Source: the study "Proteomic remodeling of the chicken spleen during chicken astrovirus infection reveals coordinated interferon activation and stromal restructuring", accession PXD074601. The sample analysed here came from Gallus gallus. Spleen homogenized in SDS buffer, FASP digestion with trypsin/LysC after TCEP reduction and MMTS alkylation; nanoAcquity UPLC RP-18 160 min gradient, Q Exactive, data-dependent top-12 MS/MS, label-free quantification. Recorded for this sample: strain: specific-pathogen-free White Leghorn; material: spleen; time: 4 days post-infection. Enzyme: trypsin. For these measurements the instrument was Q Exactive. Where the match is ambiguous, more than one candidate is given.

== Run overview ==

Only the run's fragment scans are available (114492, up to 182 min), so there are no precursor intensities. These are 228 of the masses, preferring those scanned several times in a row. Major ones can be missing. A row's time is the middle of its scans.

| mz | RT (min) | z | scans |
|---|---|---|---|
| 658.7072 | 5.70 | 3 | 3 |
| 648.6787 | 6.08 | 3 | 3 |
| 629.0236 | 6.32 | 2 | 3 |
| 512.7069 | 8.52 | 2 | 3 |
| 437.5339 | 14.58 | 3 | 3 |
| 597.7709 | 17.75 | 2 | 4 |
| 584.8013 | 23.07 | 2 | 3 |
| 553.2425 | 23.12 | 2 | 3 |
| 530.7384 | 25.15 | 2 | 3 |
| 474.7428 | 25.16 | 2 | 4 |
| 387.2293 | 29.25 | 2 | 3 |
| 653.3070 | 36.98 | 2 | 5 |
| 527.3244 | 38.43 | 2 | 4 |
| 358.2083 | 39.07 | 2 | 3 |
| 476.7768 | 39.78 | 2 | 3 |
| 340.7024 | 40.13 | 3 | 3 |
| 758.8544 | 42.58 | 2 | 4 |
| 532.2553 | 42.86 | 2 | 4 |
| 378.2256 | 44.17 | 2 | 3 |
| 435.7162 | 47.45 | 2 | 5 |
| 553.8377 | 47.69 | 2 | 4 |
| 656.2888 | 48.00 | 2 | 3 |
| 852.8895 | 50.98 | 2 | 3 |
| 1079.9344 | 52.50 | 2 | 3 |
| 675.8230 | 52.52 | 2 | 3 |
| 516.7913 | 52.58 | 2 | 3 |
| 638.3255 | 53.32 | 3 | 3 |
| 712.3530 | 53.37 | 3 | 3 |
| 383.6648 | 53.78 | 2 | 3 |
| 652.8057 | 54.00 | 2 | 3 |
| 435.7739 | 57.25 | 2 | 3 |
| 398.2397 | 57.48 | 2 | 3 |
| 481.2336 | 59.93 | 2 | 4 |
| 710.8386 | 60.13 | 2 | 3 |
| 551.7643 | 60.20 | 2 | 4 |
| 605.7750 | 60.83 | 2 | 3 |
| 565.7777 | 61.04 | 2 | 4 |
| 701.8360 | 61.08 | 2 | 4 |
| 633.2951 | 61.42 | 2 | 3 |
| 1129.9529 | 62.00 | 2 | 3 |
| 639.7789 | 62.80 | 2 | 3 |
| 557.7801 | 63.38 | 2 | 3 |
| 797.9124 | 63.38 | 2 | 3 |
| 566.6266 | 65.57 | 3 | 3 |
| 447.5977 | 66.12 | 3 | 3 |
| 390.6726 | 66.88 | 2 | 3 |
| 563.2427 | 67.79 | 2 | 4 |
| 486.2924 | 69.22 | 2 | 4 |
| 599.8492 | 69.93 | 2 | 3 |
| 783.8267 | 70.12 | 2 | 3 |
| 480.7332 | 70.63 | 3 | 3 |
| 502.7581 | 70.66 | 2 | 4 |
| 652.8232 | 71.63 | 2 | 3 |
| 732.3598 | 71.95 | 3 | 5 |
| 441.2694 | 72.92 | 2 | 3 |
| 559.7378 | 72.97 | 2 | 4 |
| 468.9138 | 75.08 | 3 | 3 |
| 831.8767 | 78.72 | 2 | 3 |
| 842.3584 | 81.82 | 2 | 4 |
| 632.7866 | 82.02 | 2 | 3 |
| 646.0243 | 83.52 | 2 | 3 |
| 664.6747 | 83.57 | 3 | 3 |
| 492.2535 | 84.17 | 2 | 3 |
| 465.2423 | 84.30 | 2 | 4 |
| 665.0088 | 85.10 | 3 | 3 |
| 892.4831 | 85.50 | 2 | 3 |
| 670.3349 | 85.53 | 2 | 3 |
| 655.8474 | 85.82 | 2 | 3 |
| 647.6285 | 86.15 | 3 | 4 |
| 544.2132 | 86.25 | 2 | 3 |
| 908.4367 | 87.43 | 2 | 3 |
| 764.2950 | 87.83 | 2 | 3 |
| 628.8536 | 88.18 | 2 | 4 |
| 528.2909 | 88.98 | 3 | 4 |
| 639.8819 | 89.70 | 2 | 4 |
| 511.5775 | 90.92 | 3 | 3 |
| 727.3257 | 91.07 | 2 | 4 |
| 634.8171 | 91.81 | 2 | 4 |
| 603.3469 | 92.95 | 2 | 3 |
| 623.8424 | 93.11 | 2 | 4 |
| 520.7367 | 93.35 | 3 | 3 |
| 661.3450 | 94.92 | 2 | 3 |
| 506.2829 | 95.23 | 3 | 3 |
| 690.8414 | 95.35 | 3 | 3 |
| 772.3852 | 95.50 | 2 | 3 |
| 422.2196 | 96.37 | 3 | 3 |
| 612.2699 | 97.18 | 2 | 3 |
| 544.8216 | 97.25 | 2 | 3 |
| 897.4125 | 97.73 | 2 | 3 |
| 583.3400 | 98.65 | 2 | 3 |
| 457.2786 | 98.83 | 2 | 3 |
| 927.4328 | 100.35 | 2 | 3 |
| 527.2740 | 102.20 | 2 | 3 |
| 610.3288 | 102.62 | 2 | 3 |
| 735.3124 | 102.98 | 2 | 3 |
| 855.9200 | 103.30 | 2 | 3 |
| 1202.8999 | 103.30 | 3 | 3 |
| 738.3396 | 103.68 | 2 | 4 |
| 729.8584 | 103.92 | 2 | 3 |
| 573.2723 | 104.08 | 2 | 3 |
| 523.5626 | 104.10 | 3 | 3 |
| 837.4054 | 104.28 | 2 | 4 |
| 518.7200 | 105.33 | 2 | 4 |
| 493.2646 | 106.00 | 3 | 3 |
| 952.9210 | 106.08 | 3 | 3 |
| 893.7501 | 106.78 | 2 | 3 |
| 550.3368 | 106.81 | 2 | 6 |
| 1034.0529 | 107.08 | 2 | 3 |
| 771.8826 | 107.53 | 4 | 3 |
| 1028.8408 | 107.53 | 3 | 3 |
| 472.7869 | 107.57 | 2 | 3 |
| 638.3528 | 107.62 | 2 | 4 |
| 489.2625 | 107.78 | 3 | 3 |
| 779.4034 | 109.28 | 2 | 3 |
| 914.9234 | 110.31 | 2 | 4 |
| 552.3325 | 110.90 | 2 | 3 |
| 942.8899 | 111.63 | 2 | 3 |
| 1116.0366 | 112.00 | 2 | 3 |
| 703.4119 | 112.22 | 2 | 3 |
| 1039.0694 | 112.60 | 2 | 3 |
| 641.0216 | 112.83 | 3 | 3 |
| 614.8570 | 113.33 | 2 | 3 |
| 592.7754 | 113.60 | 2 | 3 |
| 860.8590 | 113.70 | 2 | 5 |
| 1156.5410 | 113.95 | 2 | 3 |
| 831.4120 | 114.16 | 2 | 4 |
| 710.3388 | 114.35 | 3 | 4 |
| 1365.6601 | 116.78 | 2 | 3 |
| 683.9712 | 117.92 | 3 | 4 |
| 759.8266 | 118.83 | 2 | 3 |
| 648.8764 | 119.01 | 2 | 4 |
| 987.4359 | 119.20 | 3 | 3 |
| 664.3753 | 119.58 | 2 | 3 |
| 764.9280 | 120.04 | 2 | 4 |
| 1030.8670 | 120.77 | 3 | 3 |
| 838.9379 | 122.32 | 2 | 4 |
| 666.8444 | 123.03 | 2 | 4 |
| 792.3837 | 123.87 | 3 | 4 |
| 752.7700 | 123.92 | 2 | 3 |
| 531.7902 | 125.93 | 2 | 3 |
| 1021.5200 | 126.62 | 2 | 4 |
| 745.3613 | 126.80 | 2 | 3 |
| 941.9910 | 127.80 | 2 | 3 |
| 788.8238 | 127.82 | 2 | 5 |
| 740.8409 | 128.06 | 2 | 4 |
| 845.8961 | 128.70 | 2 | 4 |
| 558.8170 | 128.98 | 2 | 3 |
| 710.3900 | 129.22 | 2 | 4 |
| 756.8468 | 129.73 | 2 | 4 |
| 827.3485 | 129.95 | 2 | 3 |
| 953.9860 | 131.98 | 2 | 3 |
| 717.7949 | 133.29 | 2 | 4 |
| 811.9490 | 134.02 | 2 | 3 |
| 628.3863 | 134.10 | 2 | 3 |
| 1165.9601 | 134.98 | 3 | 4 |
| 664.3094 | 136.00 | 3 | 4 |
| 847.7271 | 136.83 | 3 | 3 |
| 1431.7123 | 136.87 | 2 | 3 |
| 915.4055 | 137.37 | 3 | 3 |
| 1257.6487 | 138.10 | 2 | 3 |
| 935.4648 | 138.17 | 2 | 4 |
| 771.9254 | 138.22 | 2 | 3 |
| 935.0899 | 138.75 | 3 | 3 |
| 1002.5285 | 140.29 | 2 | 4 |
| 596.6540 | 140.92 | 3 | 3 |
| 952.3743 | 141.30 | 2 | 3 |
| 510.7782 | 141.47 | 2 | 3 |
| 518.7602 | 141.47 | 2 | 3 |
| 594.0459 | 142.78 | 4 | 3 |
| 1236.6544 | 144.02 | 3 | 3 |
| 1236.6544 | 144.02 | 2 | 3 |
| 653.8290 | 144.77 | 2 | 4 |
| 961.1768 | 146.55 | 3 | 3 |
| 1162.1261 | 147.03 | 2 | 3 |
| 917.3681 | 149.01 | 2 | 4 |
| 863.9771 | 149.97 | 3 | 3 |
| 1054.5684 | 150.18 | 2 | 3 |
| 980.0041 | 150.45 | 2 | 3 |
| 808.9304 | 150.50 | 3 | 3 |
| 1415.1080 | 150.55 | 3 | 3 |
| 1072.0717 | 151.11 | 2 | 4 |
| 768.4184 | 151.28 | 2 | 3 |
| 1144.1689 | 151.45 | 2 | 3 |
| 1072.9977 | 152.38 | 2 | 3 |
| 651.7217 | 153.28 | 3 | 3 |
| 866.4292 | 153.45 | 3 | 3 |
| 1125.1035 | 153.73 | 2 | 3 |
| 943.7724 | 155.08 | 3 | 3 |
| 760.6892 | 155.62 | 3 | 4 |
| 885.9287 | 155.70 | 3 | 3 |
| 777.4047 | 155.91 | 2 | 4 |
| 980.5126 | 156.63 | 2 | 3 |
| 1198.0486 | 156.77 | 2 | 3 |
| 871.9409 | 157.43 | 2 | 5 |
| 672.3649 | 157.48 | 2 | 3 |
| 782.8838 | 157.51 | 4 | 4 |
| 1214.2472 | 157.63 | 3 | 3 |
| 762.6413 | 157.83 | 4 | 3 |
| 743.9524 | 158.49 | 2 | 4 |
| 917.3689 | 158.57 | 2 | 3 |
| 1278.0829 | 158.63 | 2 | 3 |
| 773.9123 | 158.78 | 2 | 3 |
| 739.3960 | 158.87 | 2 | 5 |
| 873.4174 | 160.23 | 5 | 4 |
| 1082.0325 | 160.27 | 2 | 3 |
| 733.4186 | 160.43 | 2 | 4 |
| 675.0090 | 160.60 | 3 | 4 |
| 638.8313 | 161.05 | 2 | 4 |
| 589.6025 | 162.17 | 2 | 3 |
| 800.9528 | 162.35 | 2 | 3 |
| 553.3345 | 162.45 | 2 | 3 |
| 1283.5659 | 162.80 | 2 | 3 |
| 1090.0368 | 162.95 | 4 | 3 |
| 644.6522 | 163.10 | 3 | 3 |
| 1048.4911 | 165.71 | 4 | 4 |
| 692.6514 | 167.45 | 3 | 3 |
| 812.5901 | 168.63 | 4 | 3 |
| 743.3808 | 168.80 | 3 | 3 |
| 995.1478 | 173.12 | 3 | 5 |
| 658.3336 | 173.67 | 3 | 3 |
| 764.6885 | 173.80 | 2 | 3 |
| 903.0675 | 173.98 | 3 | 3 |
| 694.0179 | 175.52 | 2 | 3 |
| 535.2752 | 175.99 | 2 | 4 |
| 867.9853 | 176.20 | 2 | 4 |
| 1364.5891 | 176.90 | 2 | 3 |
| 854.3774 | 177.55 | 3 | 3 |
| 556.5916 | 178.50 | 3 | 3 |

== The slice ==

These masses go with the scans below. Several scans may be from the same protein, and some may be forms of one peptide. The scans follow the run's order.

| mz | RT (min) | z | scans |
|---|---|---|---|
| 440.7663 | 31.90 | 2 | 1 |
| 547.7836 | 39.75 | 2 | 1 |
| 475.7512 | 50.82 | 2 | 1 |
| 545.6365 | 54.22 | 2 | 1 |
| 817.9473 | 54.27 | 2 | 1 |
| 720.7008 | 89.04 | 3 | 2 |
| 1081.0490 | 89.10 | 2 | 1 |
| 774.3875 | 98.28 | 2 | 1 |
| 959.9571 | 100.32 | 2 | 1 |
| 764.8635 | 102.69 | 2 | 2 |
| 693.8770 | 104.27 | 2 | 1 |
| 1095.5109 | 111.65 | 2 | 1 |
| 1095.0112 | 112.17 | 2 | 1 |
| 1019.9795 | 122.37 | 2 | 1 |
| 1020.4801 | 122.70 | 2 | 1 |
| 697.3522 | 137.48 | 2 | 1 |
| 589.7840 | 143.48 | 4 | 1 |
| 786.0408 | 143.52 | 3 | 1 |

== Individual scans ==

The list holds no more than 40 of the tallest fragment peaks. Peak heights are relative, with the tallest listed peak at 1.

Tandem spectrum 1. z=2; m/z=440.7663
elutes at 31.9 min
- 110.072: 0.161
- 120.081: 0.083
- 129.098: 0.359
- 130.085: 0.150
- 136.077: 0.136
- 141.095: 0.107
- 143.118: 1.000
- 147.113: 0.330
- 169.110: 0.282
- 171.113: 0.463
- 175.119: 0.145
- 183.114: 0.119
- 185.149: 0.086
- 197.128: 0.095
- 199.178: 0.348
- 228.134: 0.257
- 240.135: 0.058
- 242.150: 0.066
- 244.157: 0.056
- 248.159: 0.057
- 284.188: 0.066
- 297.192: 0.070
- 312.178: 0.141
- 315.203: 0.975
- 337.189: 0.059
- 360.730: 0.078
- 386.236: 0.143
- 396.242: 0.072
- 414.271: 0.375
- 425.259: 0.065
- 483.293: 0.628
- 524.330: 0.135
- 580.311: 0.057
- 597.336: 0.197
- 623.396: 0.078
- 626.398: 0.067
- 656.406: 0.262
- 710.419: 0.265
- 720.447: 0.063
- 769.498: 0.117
What each peak is:
- y1, 147.113
- y3, 315.203
- y4, 386.236
- y5, 483.293
- y5++, 242.150
- y6, 597.336
- y7, 710.419
- b2, 171.113
- y1-NH3, 130.085
- y3-H2O, 297.192
- y6-NH3, 580.311
- a2, 143.118
- int(LN), 228.134
- int(APA), 240.135
- int(PAPA), 337.189
Suggested sequence: AVLNPAPAK (confidence 0.99)
From: Rho-related GTP-binding protein RhoG (RHOG, R4GMA6)

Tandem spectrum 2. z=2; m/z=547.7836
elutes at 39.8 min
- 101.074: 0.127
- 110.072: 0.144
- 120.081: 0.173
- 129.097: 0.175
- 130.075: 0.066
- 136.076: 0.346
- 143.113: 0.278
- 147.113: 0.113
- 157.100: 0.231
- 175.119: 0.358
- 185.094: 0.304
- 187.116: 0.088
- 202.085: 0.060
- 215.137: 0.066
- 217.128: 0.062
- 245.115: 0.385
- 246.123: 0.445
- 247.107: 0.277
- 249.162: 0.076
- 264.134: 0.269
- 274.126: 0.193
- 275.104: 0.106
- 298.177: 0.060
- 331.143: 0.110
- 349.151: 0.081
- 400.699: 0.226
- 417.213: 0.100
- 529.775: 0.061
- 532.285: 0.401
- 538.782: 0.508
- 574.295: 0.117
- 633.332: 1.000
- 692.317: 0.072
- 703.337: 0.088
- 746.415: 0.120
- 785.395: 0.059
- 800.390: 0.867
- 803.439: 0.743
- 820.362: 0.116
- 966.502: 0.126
What each peak is:
- y1, 175.119
- y5, 532.285
- y6, 633.332
- y7, 746.415
- y8, 803.439
- y9, 966.502
- b3, 349.151
- b2-NH3, 275.104
- b3-H2O, 331.143
- a2, 264.134
- precursor-H2O++, 538.782
- int(IT), 215.137
- immonium Y, 136.076
Suggested sequence: QYGITGSNVR (confidence 0.99)
From: CDK5 regulatory subunit associated protein 3 (CDK5RAP3, A0A8V0ZNV5)

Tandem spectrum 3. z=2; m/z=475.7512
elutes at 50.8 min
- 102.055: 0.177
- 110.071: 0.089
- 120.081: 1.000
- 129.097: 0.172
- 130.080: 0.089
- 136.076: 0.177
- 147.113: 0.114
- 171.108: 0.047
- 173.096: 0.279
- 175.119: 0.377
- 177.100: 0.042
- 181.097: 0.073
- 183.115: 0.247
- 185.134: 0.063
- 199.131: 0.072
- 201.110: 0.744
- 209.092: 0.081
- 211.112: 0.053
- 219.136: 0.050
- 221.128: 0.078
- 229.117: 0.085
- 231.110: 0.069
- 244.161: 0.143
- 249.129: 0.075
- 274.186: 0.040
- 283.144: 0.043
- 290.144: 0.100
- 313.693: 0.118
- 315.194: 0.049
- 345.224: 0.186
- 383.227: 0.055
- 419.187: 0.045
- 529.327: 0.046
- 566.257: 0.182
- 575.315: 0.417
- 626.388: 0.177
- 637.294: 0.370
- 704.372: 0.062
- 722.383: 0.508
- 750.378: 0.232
What each peak is:
- y1, 175.119
- y2, 274.186
- y3, 345.224
- y5, 575.315
- y6, 722.383
- b2, 229.117
- y6-H2O, 704.372
- a1, 102.055
- immonium F, 120.081
Suggested sequence: EVFTEAVR (confidence 0.85)
From: Rho-related GTP-binding protein RhoG (RHOG, R4GMA6)

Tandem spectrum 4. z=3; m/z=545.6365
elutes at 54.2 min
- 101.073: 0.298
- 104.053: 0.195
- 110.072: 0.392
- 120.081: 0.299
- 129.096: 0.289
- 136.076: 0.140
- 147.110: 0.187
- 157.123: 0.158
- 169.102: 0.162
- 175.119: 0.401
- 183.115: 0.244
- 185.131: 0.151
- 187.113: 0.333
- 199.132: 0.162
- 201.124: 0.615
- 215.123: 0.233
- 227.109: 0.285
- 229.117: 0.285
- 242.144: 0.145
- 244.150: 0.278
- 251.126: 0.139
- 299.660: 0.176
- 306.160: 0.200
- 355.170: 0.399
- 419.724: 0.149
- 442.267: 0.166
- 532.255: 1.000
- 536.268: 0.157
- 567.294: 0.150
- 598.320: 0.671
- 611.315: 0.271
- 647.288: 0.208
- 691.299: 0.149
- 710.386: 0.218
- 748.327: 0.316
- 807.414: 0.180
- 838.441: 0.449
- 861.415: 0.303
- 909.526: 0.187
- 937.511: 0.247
What each peak is:
- y5, 598.320
- y5++, 299.660
- b2, 229.117
- b5, 611.315
- b5++, 306.160
- b6, 710.386
- b7, 838.441
- b7++, 419.724
- b8, 937.511
- a2, 201.124
Suggested sequence: VERPEVQVVPEQPK at M+1 (confidence 0.80)
From: CDK5 regulatory subunit associated protein 3 (CDK5RAP3, A0A8V0ZNV5), if the peptide is right

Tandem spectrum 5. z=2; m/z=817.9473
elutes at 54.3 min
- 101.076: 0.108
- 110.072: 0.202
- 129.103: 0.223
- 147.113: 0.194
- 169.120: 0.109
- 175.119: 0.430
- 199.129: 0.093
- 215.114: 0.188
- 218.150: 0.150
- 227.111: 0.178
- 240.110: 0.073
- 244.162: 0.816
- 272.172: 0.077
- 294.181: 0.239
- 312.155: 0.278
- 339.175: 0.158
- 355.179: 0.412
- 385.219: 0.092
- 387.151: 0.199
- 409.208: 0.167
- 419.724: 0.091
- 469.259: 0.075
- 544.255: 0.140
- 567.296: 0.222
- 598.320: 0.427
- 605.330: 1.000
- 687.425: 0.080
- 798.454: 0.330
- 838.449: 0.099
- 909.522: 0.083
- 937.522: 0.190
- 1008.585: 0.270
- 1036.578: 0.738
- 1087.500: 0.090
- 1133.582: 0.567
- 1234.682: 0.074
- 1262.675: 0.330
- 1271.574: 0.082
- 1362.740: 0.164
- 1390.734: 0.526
What each peak is:
- y1, 147.113
- y5, 598.320
- b3, 385.219
- b7, 838.449
- b7++, 419.724
- b8++, 469.259
- b9, 1036.578
- b11, 1262.675
- b12, 1390.734
- y1-H2O, 129.103
- a9, 1008.585
- a11, 1234.682
- a12, 1362.740
Suggested sequence: VERPEVQVVPEQPK at M+1 (confidence 0.99)
From: CDK5 regulatory subunit associated protein 3 (CDK5RAP3, A0A8V0ZNV5)

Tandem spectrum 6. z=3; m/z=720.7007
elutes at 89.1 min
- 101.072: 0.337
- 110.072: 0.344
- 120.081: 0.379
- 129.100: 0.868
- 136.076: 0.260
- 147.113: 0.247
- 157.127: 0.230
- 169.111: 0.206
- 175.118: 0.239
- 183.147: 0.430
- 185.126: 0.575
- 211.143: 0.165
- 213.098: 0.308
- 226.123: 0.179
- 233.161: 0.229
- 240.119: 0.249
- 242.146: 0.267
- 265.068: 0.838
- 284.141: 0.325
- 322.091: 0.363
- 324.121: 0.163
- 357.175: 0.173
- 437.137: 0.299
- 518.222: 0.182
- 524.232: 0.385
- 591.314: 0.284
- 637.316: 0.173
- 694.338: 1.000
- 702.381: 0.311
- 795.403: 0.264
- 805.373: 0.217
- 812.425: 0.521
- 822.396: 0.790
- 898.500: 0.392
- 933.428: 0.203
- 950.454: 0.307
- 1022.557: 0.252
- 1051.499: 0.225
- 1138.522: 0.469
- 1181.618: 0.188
What each peak is:
- y1, 175.118
- y4, 524.232
- y5, 637.316
- y6, 694.338
- y7, 822.396
- y8, 950.454
- y9, 1051.499
- y10, 1138.522
- b7, 812.425
- b9, 1022.557
- y7-NH3, 805.373
- y8-NH3, 933.428
- b7-NH3, 795.403
- immonium Q, 101.072
Suggested sequence: LKEQNQAPISTQQGLSLC[+45.9877]R (confidence 0.99)
From: Rho-related GTP-binding protein RhoG (RHOG, R4GMA6)

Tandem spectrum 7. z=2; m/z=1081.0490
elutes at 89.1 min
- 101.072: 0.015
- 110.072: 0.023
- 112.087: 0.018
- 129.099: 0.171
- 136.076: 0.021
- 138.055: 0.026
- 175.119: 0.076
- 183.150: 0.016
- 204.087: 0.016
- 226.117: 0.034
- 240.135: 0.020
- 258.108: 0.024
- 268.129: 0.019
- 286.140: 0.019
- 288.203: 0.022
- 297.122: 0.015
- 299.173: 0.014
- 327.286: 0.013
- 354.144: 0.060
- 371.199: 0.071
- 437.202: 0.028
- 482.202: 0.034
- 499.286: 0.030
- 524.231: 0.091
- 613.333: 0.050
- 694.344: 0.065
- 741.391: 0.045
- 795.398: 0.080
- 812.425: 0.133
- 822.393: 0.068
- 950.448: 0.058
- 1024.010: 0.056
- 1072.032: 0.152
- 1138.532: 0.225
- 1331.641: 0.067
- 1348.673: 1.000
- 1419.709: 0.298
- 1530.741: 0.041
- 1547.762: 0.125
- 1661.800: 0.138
What each peak is:
- y1, 175.119
- y3, 437.202
- y4, 524.231
- y6, 694.344
- y7, 822.393
- y8, 950.448
- y10, 1138.532
- y12, 1348.673
- y13, 1419.709
- y14, 1547.762
- y15, 1661.800
- y18++, 1024.010
- b4, 499.286
- b5, 613.333
- b6, 741.391
- b7, 812.425
- y12-NH3, 1331.641
- y14-NH3, 1530.741
- b7-NH3, 795.398
- precursor-NH3++, 1072.032
- int(EQ), 258.108
- int(QGL), 299.173
- immonium Q, 101.072
- immonium R-NH3, 112.087
Suggested sequence: LKEQNQAPISTQQGLSLC[+45.9877]R at M+1 (confidence 0.99)
From: Rho-related GTP-binding protein RhoG (RHOG, R4GMA6)

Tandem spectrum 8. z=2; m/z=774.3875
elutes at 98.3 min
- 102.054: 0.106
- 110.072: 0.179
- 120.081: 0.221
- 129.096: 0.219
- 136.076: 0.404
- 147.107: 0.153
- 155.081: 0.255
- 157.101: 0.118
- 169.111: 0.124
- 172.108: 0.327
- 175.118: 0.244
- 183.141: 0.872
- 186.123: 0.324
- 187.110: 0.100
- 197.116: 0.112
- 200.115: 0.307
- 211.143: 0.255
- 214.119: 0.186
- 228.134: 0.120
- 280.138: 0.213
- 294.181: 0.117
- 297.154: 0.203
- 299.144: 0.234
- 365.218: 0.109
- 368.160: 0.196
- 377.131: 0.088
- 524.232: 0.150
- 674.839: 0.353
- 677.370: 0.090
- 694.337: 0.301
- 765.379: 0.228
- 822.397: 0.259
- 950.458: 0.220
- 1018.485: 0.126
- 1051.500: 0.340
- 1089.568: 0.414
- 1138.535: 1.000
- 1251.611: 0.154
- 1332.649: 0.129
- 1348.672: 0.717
Compared with scan 6, the neutral mass is about 612.32 Da lighter. Recurring here: scan 6's y1, y4, y6, y7, y8, y9 and y10.
What each peak is:
- y1, 175.118
- y4, 524.232
- y6, 694.337
- y7, 822.397
- y8, 950.458
- y9, 1051.500
- y10, 1138.535
- y11, 1251.611
- y12, 1348.672
- y12++, 674.839
- b3, 297.154
- a2, 172.108
- precursor-H2O++, 765.379
- int(PI), 211.143
Suggested sequence: QAPISTQQGLSLC[+45.9877]R (confidence 0.99)
From: Rho-related GTP-binding protein RhoG (RHOG, R4GMA6)

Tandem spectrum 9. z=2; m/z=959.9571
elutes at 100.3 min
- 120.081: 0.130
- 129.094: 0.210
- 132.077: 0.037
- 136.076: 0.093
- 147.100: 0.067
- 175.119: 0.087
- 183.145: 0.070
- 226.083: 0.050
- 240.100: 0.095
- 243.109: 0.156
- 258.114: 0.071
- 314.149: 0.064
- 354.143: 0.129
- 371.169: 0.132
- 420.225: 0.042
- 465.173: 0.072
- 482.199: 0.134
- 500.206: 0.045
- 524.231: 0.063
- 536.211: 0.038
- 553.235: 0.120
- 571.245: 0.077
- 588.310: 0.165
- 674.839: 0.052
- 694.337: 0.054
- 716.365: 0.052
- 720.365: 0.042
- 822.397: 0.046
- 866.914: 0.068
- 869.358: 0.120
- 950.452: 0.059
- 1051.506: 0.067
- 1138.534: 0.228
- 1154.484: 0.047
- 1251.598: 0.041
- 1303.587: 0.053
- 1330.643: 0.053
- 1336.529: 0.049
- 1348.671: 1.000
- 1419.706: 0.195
Against scan 6, the neutral mass is about 241.18 Da lighter. The peaks in common include scan 6's y1, y4, y6, y7, y8, y9 and y10. Moved by the same mass: scan 6's b7 to 571.245 (b5 here).
What each peak is:
- y1, 175.119
- y4, 524.231
- y6, 694.337
- y7, 822.397
- y8, 950.452
- y9, 1051.506
- y10, 1138.534
- y12, 1348.671
- y12++, 674.839
- y13, 1419.706
- b4, 500.206
- b5, 571.245
- b2-H2O, 240.100
- b3-H2O, 354.143
- b4-H2O, 482.199
- b5-H2O, 553.235
- int(QN), 243.109
- int(QNQ), 371.169
Suggested sequence: EQNQAPISTQQGLSLC[+45.9877]R (confidence 0.99)
From: Rho-related GTP-binding protein RhoG (RHOG, R4GMA6)

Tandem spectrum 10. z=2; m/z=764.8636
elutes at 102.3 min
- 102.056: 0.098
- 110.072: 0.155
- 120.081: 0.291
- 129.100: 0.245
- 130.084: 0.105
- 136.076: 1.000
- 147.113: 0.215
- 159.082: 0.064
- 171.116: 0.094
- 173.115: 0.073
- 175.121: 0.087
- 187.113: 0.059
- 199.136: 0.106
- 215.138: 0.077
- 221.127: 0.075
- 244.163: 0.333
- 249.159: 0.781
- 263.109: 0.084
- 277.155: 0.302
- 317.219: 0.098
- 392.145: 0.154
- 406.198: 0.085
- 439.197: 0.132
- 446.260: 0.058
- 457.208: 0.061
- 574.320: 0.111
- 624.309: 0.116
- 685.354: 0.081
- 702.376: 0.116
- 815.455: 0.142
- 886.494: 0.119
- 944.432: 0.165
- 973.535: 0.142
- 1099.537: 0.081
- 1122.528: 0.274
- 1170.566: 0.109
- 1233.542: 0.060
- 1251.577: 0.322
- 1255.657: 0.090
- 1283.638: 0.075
What each peak is:
- y1, 147.113
- y3, 317.219
- y4, 446.260
- y5, 574.320
- y6, 702.376
- y7, 815.455
- y8, 886.494
- y9, 973.535
- y10, 1122.528
- y11, 1251.577
- b2, 277.155
- b3, 406.198
- y6-NH3, 685.354
- a2, 249.159
- immonium E, 102.056
- immonium Y, 136.076
Suggested sequence: YLEC[+45.9877]SALQQEGIK at M+1 (confidence 0.99)
From: Rho-related GTP-binding protein RhoG (RHOG, R4GMA6)

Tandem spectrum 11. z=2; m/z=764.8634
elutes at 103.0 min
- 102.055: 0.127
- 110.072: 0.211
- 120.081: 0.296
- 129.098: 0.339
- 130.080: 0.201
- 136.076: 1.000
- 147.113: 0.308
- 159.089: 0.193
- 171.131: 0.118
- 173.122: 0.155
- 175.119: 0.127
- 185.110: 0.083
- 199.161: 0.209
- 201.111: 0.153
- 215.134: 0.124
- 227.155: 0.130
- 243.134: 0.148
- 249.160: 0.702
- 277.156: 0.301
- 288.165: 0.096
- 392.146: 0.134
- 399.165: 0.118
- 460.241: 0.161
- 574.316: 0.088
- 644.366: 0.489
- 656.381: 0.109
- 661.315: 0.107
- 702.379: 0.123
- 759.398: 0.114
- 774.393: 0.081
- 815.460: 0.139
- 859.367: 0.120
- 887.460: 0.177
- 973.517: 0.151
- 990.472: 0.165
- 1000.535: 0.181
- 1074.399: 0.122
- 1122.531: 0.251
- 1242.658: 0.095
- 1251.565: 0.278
What each peak is:
- y1, 147.113
- y5, 574.316
- y6, 702.379
- y7, 815.460
- y9, 973.517
- y10, 1122.531
- y11, 1251.565
- b2, 277.156
- a2, 249.160
- int(LE), 243.134
- immonium E, 102.055
- immonium Y, 136.076
Suggested sequence: YLEC[+45.9877]SALQQEGIK at M+1 (confidence 0.99)
From: Rho-related GTP-binding protein RhoG (RHOG, R4GMA6)

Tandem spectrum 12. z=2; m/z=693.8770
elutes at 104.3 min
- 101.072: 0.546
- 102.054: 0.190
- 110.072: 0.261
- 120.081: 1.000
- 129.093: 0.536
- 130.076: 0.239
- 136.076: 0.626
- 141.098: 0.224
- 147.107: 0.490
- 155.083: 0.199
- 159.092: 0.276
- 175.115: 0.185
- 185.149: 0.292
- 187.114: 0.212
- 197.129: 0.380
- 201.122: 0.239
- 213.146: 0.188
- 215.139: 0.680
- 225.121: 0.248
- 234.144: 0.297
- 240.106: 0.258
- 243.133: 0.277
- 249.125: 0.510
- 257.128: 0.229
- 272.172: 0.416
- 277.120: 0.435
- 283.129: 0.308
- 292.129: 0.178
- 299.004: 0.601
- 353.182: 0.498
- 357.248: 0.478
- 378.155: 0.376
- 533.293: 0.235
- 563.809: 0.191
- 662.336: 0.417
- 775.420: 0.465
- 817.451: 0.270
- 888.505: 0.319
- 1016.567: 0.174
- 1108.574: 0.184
What each peak is:
- y2, 234.144
- y5, 533.293
- y6, 662.336
- y7, 775.420
- y8, 888.505
- y9, 1016.567
- b2, 243.133
- y10-H2O++, 563.809
- b2-H2O, 225.121
- b3-H2O, 353.182
- a1, 102.054
- a2, 215.139
- immonium Q, 101.072
Suggested sequence: ELQQLIEADISK (confidence 0.99)
From: CDK5 regulatory subunit associated protein 3 (CDK5RAP3, A0A8V0ZNV5)

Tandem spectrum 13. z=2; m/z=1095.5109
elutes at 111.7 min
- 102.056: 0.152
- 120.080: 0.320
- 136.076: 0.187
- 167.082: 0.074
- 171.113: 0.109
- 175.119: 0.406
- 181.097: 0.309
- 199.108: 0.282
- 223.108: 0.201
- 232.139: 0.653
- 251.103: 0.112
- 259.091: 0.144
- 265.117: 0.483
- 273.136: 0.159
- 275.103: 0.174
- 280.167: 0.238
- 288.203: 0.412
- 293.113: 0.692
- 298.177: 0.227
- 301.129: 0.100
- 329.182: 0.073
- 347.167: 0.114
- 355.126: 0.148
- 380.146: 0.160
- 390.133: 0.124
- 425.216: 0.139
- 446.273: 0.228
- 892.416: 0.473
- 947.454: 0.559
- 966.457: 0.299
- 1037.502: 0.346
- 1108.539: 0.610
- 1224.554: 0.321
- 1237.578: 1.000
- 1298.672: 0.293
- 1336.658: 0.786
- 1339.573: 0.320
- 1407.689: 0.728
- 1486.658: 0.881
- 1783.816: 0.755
What each peak is:
- y1, 175.119
- y2, 232.139
- y3, 347.167
- y9, 947.454
- y11, 1224.554
- y12, 1339.573
- y13, 1486.658
- y16, 1783.816
- y16++, 892.416
- b2, 293.113
- b2-H2O, 275.103
- a1, 102.056
- a2, 265.117
- int(PT-CO), 171.113
- int(PT-H2O), 181.097
- int(PT), 199.108
- int(YS-CO), 223.108
- int(YS), 251.103
- int(PTV-H2O), 280.167
- int(PTV), 298.177
- immonium F, 120.080
- immonium Y, 136.076
Suggested sequence: EYIPTVFDNYSAQNTVDGR at M+1 (confidence 0.99)
From: Rho-related GTP-binding protein RhoG (RHOG, R4GMA6)

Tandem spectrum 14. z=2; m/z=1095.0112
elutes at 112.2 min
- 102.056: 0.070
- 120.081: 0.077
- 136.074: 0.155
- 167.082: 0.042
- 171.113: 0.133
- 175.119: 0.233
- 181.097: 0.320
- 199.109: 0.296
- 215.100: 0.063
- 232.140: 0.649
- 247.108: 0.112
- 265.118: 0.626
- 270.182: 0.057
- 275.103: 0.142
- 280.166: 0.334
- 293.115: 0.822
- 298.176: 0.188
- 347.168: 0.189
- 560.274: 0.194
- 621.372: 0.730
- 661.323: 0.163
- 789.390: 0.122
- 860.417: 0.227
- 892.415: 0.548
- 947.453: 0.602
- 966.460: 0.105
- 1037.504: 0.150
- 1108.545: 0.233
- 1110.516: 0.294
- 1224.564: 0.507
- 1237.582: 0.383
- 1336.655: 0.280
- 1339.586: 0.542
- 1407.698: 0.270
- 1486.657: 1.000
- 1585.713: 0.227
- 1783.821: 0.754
What each peak is:
- y1, 175.119
- y2, 232.140
- y3, 347.168
- y6, 661.323
- y7, 789.390
- y8, 860.417
- y9, 947.453
- y10, 1110.516
- y11, 1224.564
- y12, 1339.586
- y13, 1486.657
- y14, 1585.713
- y16, 1783.821
- y16++, 892.415
- b2, 293.115
- b2-H2O, 275.103
- a1, 102.056
- a2, 265.118
- int(PT-CO), 171.113
- int(PT-H2O), 181.097
- int(PT), 199.109
- int(PTV-H2O), 280.166
- int(PTV), 298.176
- int(PTVFD), 560.274
- immonium F, 120.081
- immonium Y, 136.074
Suggested sequence: EYIPTVFDNYSAQNTVDGR (confidence 0.99)
From: Rho-related GTP-binding protein RhoG (RHOG, R4GMA6)

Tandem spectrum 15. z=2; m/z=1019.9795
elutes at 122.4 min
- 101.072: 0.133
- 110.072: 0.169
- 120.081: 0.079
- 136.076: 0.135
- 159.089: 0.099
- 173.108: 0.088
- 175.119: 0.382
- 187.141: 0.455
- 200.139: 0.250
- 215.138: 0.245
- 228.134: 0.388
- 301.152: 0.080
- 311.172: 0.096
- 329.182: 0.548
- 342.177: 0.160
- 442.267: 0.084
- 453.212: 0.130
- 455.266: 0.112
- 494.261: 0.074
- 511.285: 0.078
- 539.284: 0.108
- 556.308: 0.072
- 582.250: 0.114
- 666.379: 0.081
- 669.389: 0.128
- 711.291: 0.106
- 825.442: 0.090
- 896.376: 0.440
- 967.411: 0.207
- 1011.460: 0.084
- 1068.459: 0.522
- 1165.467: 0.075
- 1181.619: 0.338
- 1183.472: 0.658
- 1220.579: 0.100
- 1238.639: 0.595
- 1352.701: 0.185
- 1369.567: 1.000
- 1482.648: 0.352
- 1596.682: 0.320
What each peak is:
- y1, 175.119
- y3, 453.212
- y4, 582.250
- y5, 711.291
- y7, 896.376
- y8, 967.411
- y9, 1068.459
- y10, 1183.472
- y11, 1369.567
- y12, 1482.648
- y13, 1596.682
- b2, 215.138
- b3, 329.182
- b4, 442.267
- b5, 556.308
- b6, 669.389
- y10-H2O, 1165.467
- b3-H2O, 311.172
- b5-NH3, 539.284
- a2, 187.141
- int(IN-CO), 200.139
- int(IN), 228.134
- int(NLN), 342.177
- immonium Q, 101.072
- immonium Y, 136.076
- immonium W, 159.089
Suggested sequence: TINLNLWDTAGQEEYDR at M+1 (confidence 0.99)
From: Rho-related GTP-binding protein RhoG (RHOG, R4GMA6)

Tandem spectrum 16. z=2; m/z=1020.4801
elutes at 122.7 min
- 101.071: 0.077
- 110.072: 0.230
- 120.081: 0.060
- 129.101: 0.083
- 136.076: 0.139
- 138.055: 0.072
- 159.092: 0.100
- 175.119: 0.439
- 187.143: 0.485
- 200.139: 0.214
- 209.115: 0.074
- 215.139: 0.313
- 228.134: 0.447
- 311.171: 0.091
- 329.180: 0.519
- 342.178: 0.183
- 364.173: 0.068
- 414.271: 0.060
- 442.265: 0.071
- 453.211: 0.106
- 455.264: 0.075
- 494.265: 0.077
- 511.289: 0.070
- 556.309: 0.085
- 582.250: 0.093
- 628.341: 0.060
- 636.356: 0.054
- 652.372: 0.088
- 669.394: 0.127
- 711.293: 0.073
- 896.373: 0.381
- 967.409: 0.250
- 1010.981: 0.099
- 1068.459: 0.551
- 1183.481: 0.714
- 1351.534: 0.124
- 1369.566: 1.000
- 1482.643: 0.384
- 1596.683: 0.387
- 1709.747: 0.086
What each peak is:
- y1, 175.119
- y3, 453.211
- y4, 582.250
- y5, 711.293
- y7, 896.373
- y8, 967.409
- y9, 1068.459
- y10, 1183.481
- y11, 1369.566
- y12, 1482.643
- y13, 1596.683
- b2, 215.139
- b3, 329.180
- b4, 442.265
- b5, 556.309
- b6, 669.394
- y11-H2O, 1351.534
- b3-H2O, 311.171
- b6-NH3, 652.372
- a2, 187.143
- a4, 414.271
- int(IN-CO), 200.139
- int(IN), 228.134
- int(NLN), 342.178
- int(INLN), 455.264
- immonium Q, 101.071
- immonium Y, 136.076
- immonium W, 159.092
Suggested sequence: TINLNLWDTAGQEEYDR at M+2 (confidence 0.99)
From: Rho-related GTP-binding protein RhoG (RHOG, R4GMA6)

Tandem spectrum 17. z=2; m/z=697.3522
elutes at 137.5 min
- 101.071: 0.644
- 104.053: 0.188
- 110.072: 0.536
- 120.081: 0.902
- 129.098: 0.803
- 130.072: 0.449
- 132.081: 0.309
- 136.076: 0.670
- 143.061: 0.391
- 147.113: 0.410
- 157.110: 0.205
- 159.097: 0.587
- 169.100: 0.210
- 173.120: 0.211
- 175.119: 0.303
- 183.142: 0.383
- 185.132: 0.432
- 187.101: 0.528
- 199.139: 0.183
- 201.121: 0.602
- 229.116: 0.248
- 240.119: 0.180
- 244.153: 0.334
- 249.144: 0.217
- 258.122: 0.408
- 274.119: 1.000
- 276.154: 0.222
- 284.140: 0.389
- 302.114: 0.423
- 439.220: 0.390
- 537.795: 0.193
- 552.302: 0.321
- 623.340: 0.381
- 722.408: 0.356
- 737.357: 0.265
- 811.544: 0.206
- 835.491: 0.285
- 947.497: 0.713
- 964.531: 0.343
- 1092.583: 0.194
What each peak is:
- y1, 147.113
- y2, 276.154
- y3, 439.220
- y4, 552.302
- y5, 623.340
- y6, 722.408
- y7, 835.491
- y8, 964.531
- y9, 1092.583
- b2, 302.114
- y9-H2O++, 537.795
- a2, 274.119
- immonium Q, 101.071
- immonium Y, 136.076
Suggested sequence: DWQEIVALYEK (confidence 0.99)
From: CDK5 regulatory subunit associated protein 3 (CDK5RAP3, A0A8V0ZNV5)

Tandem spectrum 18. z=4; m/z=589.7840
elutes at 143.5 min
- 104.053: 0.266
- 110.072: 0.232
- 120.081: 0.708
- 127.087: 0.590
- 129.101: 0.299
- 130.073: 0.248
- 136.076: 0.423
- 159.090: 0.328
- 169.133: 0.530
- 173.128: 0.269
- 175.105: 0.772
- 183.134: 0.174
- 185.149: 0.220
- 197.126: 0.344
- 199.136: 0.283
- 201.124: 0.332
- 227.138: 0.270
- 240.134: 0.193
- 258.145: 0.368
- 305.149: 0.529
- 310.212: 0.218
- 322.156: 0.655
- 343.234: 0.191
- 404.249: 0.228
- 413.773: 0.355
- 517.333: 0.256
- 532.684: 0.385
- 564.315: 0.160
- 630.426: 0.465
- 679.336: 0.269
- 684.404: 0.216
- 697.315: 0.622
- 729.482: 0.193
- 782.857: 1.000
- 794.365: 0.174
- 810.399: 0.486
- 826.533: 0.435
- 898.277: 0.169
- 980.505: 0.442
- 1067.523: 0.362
What each peak is:
- y4, 404.249
- y5, 517.333
- y6, 630.426
- y7, 729.482
- y8, 826.533
- y8++, 413.773
- y1-H2O, 129.101
- a2, 322.156
- int(VGT-H2O), 240.134
- int(VGT), 258.145
- int(PVL), 310.212
- immonium H, 110.072
- immonium Y, 136.076
- immonium W, 159.090
Suggested sequence: WYPEVC[+45.9877]HHC[+45.9877]PSVPVLLVGTK (confidence 0.90)
From: Rho-related GTP-binding protein RhoG (RHOG, R4GMA6)

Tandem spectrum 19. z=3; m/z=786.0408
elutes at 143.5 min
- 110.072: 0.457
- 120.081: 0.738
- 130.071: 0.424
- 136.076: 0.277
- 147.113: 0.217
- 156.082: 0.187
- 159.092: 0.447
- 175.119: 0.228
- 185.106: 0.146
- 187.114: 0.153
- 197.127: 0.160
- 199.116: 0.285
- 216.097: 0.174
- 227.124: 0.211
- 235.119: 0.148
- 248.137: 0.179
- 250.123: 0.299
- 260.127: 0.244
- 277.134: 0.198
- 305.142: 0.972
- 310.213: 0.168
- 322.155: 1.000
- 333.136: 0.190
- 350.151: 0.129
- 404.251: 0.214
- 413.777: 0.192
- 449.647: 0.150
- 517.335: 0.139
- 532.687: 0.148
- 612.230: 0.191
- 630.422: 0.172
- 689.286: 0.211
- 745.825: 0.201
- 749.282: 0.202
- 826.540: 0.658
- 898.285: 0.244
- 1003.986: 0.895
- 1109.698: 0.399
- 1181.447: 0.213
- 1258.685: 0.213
Same neutral mass as scan 18, in a different charge state and at about the same time. The peaks in common include that scan's y4, y5, y6, y8 and y8++.
What each peak is:
- y1, 147.113
- y4, 404.251
- y5, 517.335
- y6, 630.422
- y8, 826.540
- y8++, 413.777
- y11, 1109.698
- y12, 1258.685
- y18++, 1003.986
- b2, 350.151
- a2, 322.155
- int(VP), 197.127
- int(PVL), 310.213
- int(PEVC[+45.9877]H), 612.230
- int(PEVC[+45.9877]HH), 749.282
- immonium H, 110.072
- immonium Y, 136.076
- immonium W, 159.092
Suggested sequence: WYPEVC[+45.9877]HHC[+45.9877]PSVPVLLVGTK (confidence 0.90)
From: Rho-related GTP-binding protein RhoG (RHOG, R4GMA6)

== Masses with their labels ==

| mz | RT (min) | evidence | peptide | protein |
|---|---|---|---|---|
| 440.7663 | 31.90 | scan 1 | AVLNPAPAK | RHOG |
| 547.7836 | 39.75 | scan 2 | QYGITGSNVR | CDK5RAP3 |
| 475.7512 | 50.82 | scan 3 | EVFTEAVR | RHOG |
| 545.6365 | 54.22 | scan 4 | VERPEVQVVPEQPK at M+1 (uncertain) | CDK5RAP3, if the peptide is right |
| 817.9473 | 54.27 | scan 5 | VERPEVQVVPEQPK at M+1 | CDK5RAP3 |
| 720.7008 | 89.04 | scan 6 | LKEQNQAPISTQQGLSLC[+45.9877]R | RHOG |
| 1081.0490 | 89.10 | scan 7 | LKEQNQAPISTQQGLSLC[+45.9877]R at M+1 | RHOG |
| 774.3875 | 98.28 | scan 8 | QAPISTQQGLSLC[+45.9877]R | RHOG |
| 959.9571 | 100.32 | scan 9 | EQNQAPISTQQGLSLC[+45.9877]R | RHOG |
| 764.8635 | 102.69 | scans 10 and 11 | YLEC[+45.9877]SALQQEGIK at M+1 | RHOG |
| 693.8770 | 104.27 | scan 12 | ELQQLIEADISK | CDK5RAP3 |
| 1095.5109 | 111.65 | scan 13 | EYIPTVFDNYSAQNTVDGR at M+1 | RHOG |
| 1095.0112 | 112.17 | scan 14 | EYIPTVFDNYSAQNTVDGR | RHOG |
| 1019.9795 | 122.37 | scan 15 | TINLNLWDTAGQEEYDR at M+1 | RHOG |
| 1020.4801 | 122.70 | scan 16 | TINLNLWDTAGQEEYDR at M+2 | RHOG |
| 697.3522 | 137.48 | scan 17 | DWQEIVALYEK | CDK5RAP3 |
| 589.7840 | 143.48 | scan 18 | WYPEVC[+45.9877]HHC[+45.9877]PSVPVLLVGTK | RHOG |
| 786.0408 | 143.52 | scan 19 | WYPEVC[+45.9877]HHC[+45.9877]PSVPVLLVGTK | RHOG |

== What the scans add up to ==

- Scans 1, 3, 6, 7, 8, 9, 10, 11, 13, 14, 15, 16, 18 and 19: 9 peptides of Rho-related GTP-binding protein RhoG (RHOG, R4GMA6). These scans cover residues 188-223, 254-273, 286-304 and 311-340 of its 348 residues.
- Scans 2, 5, 12 and 17: 4 peptides of CDK5 regulatory subunit associated protein 3 (CDK5RAP3, A0A8V0ZNV5). These scans cover residues 225-235, 296-305, 378-391 and 611-622 of its 636 residues. Scan 4 may belong here too.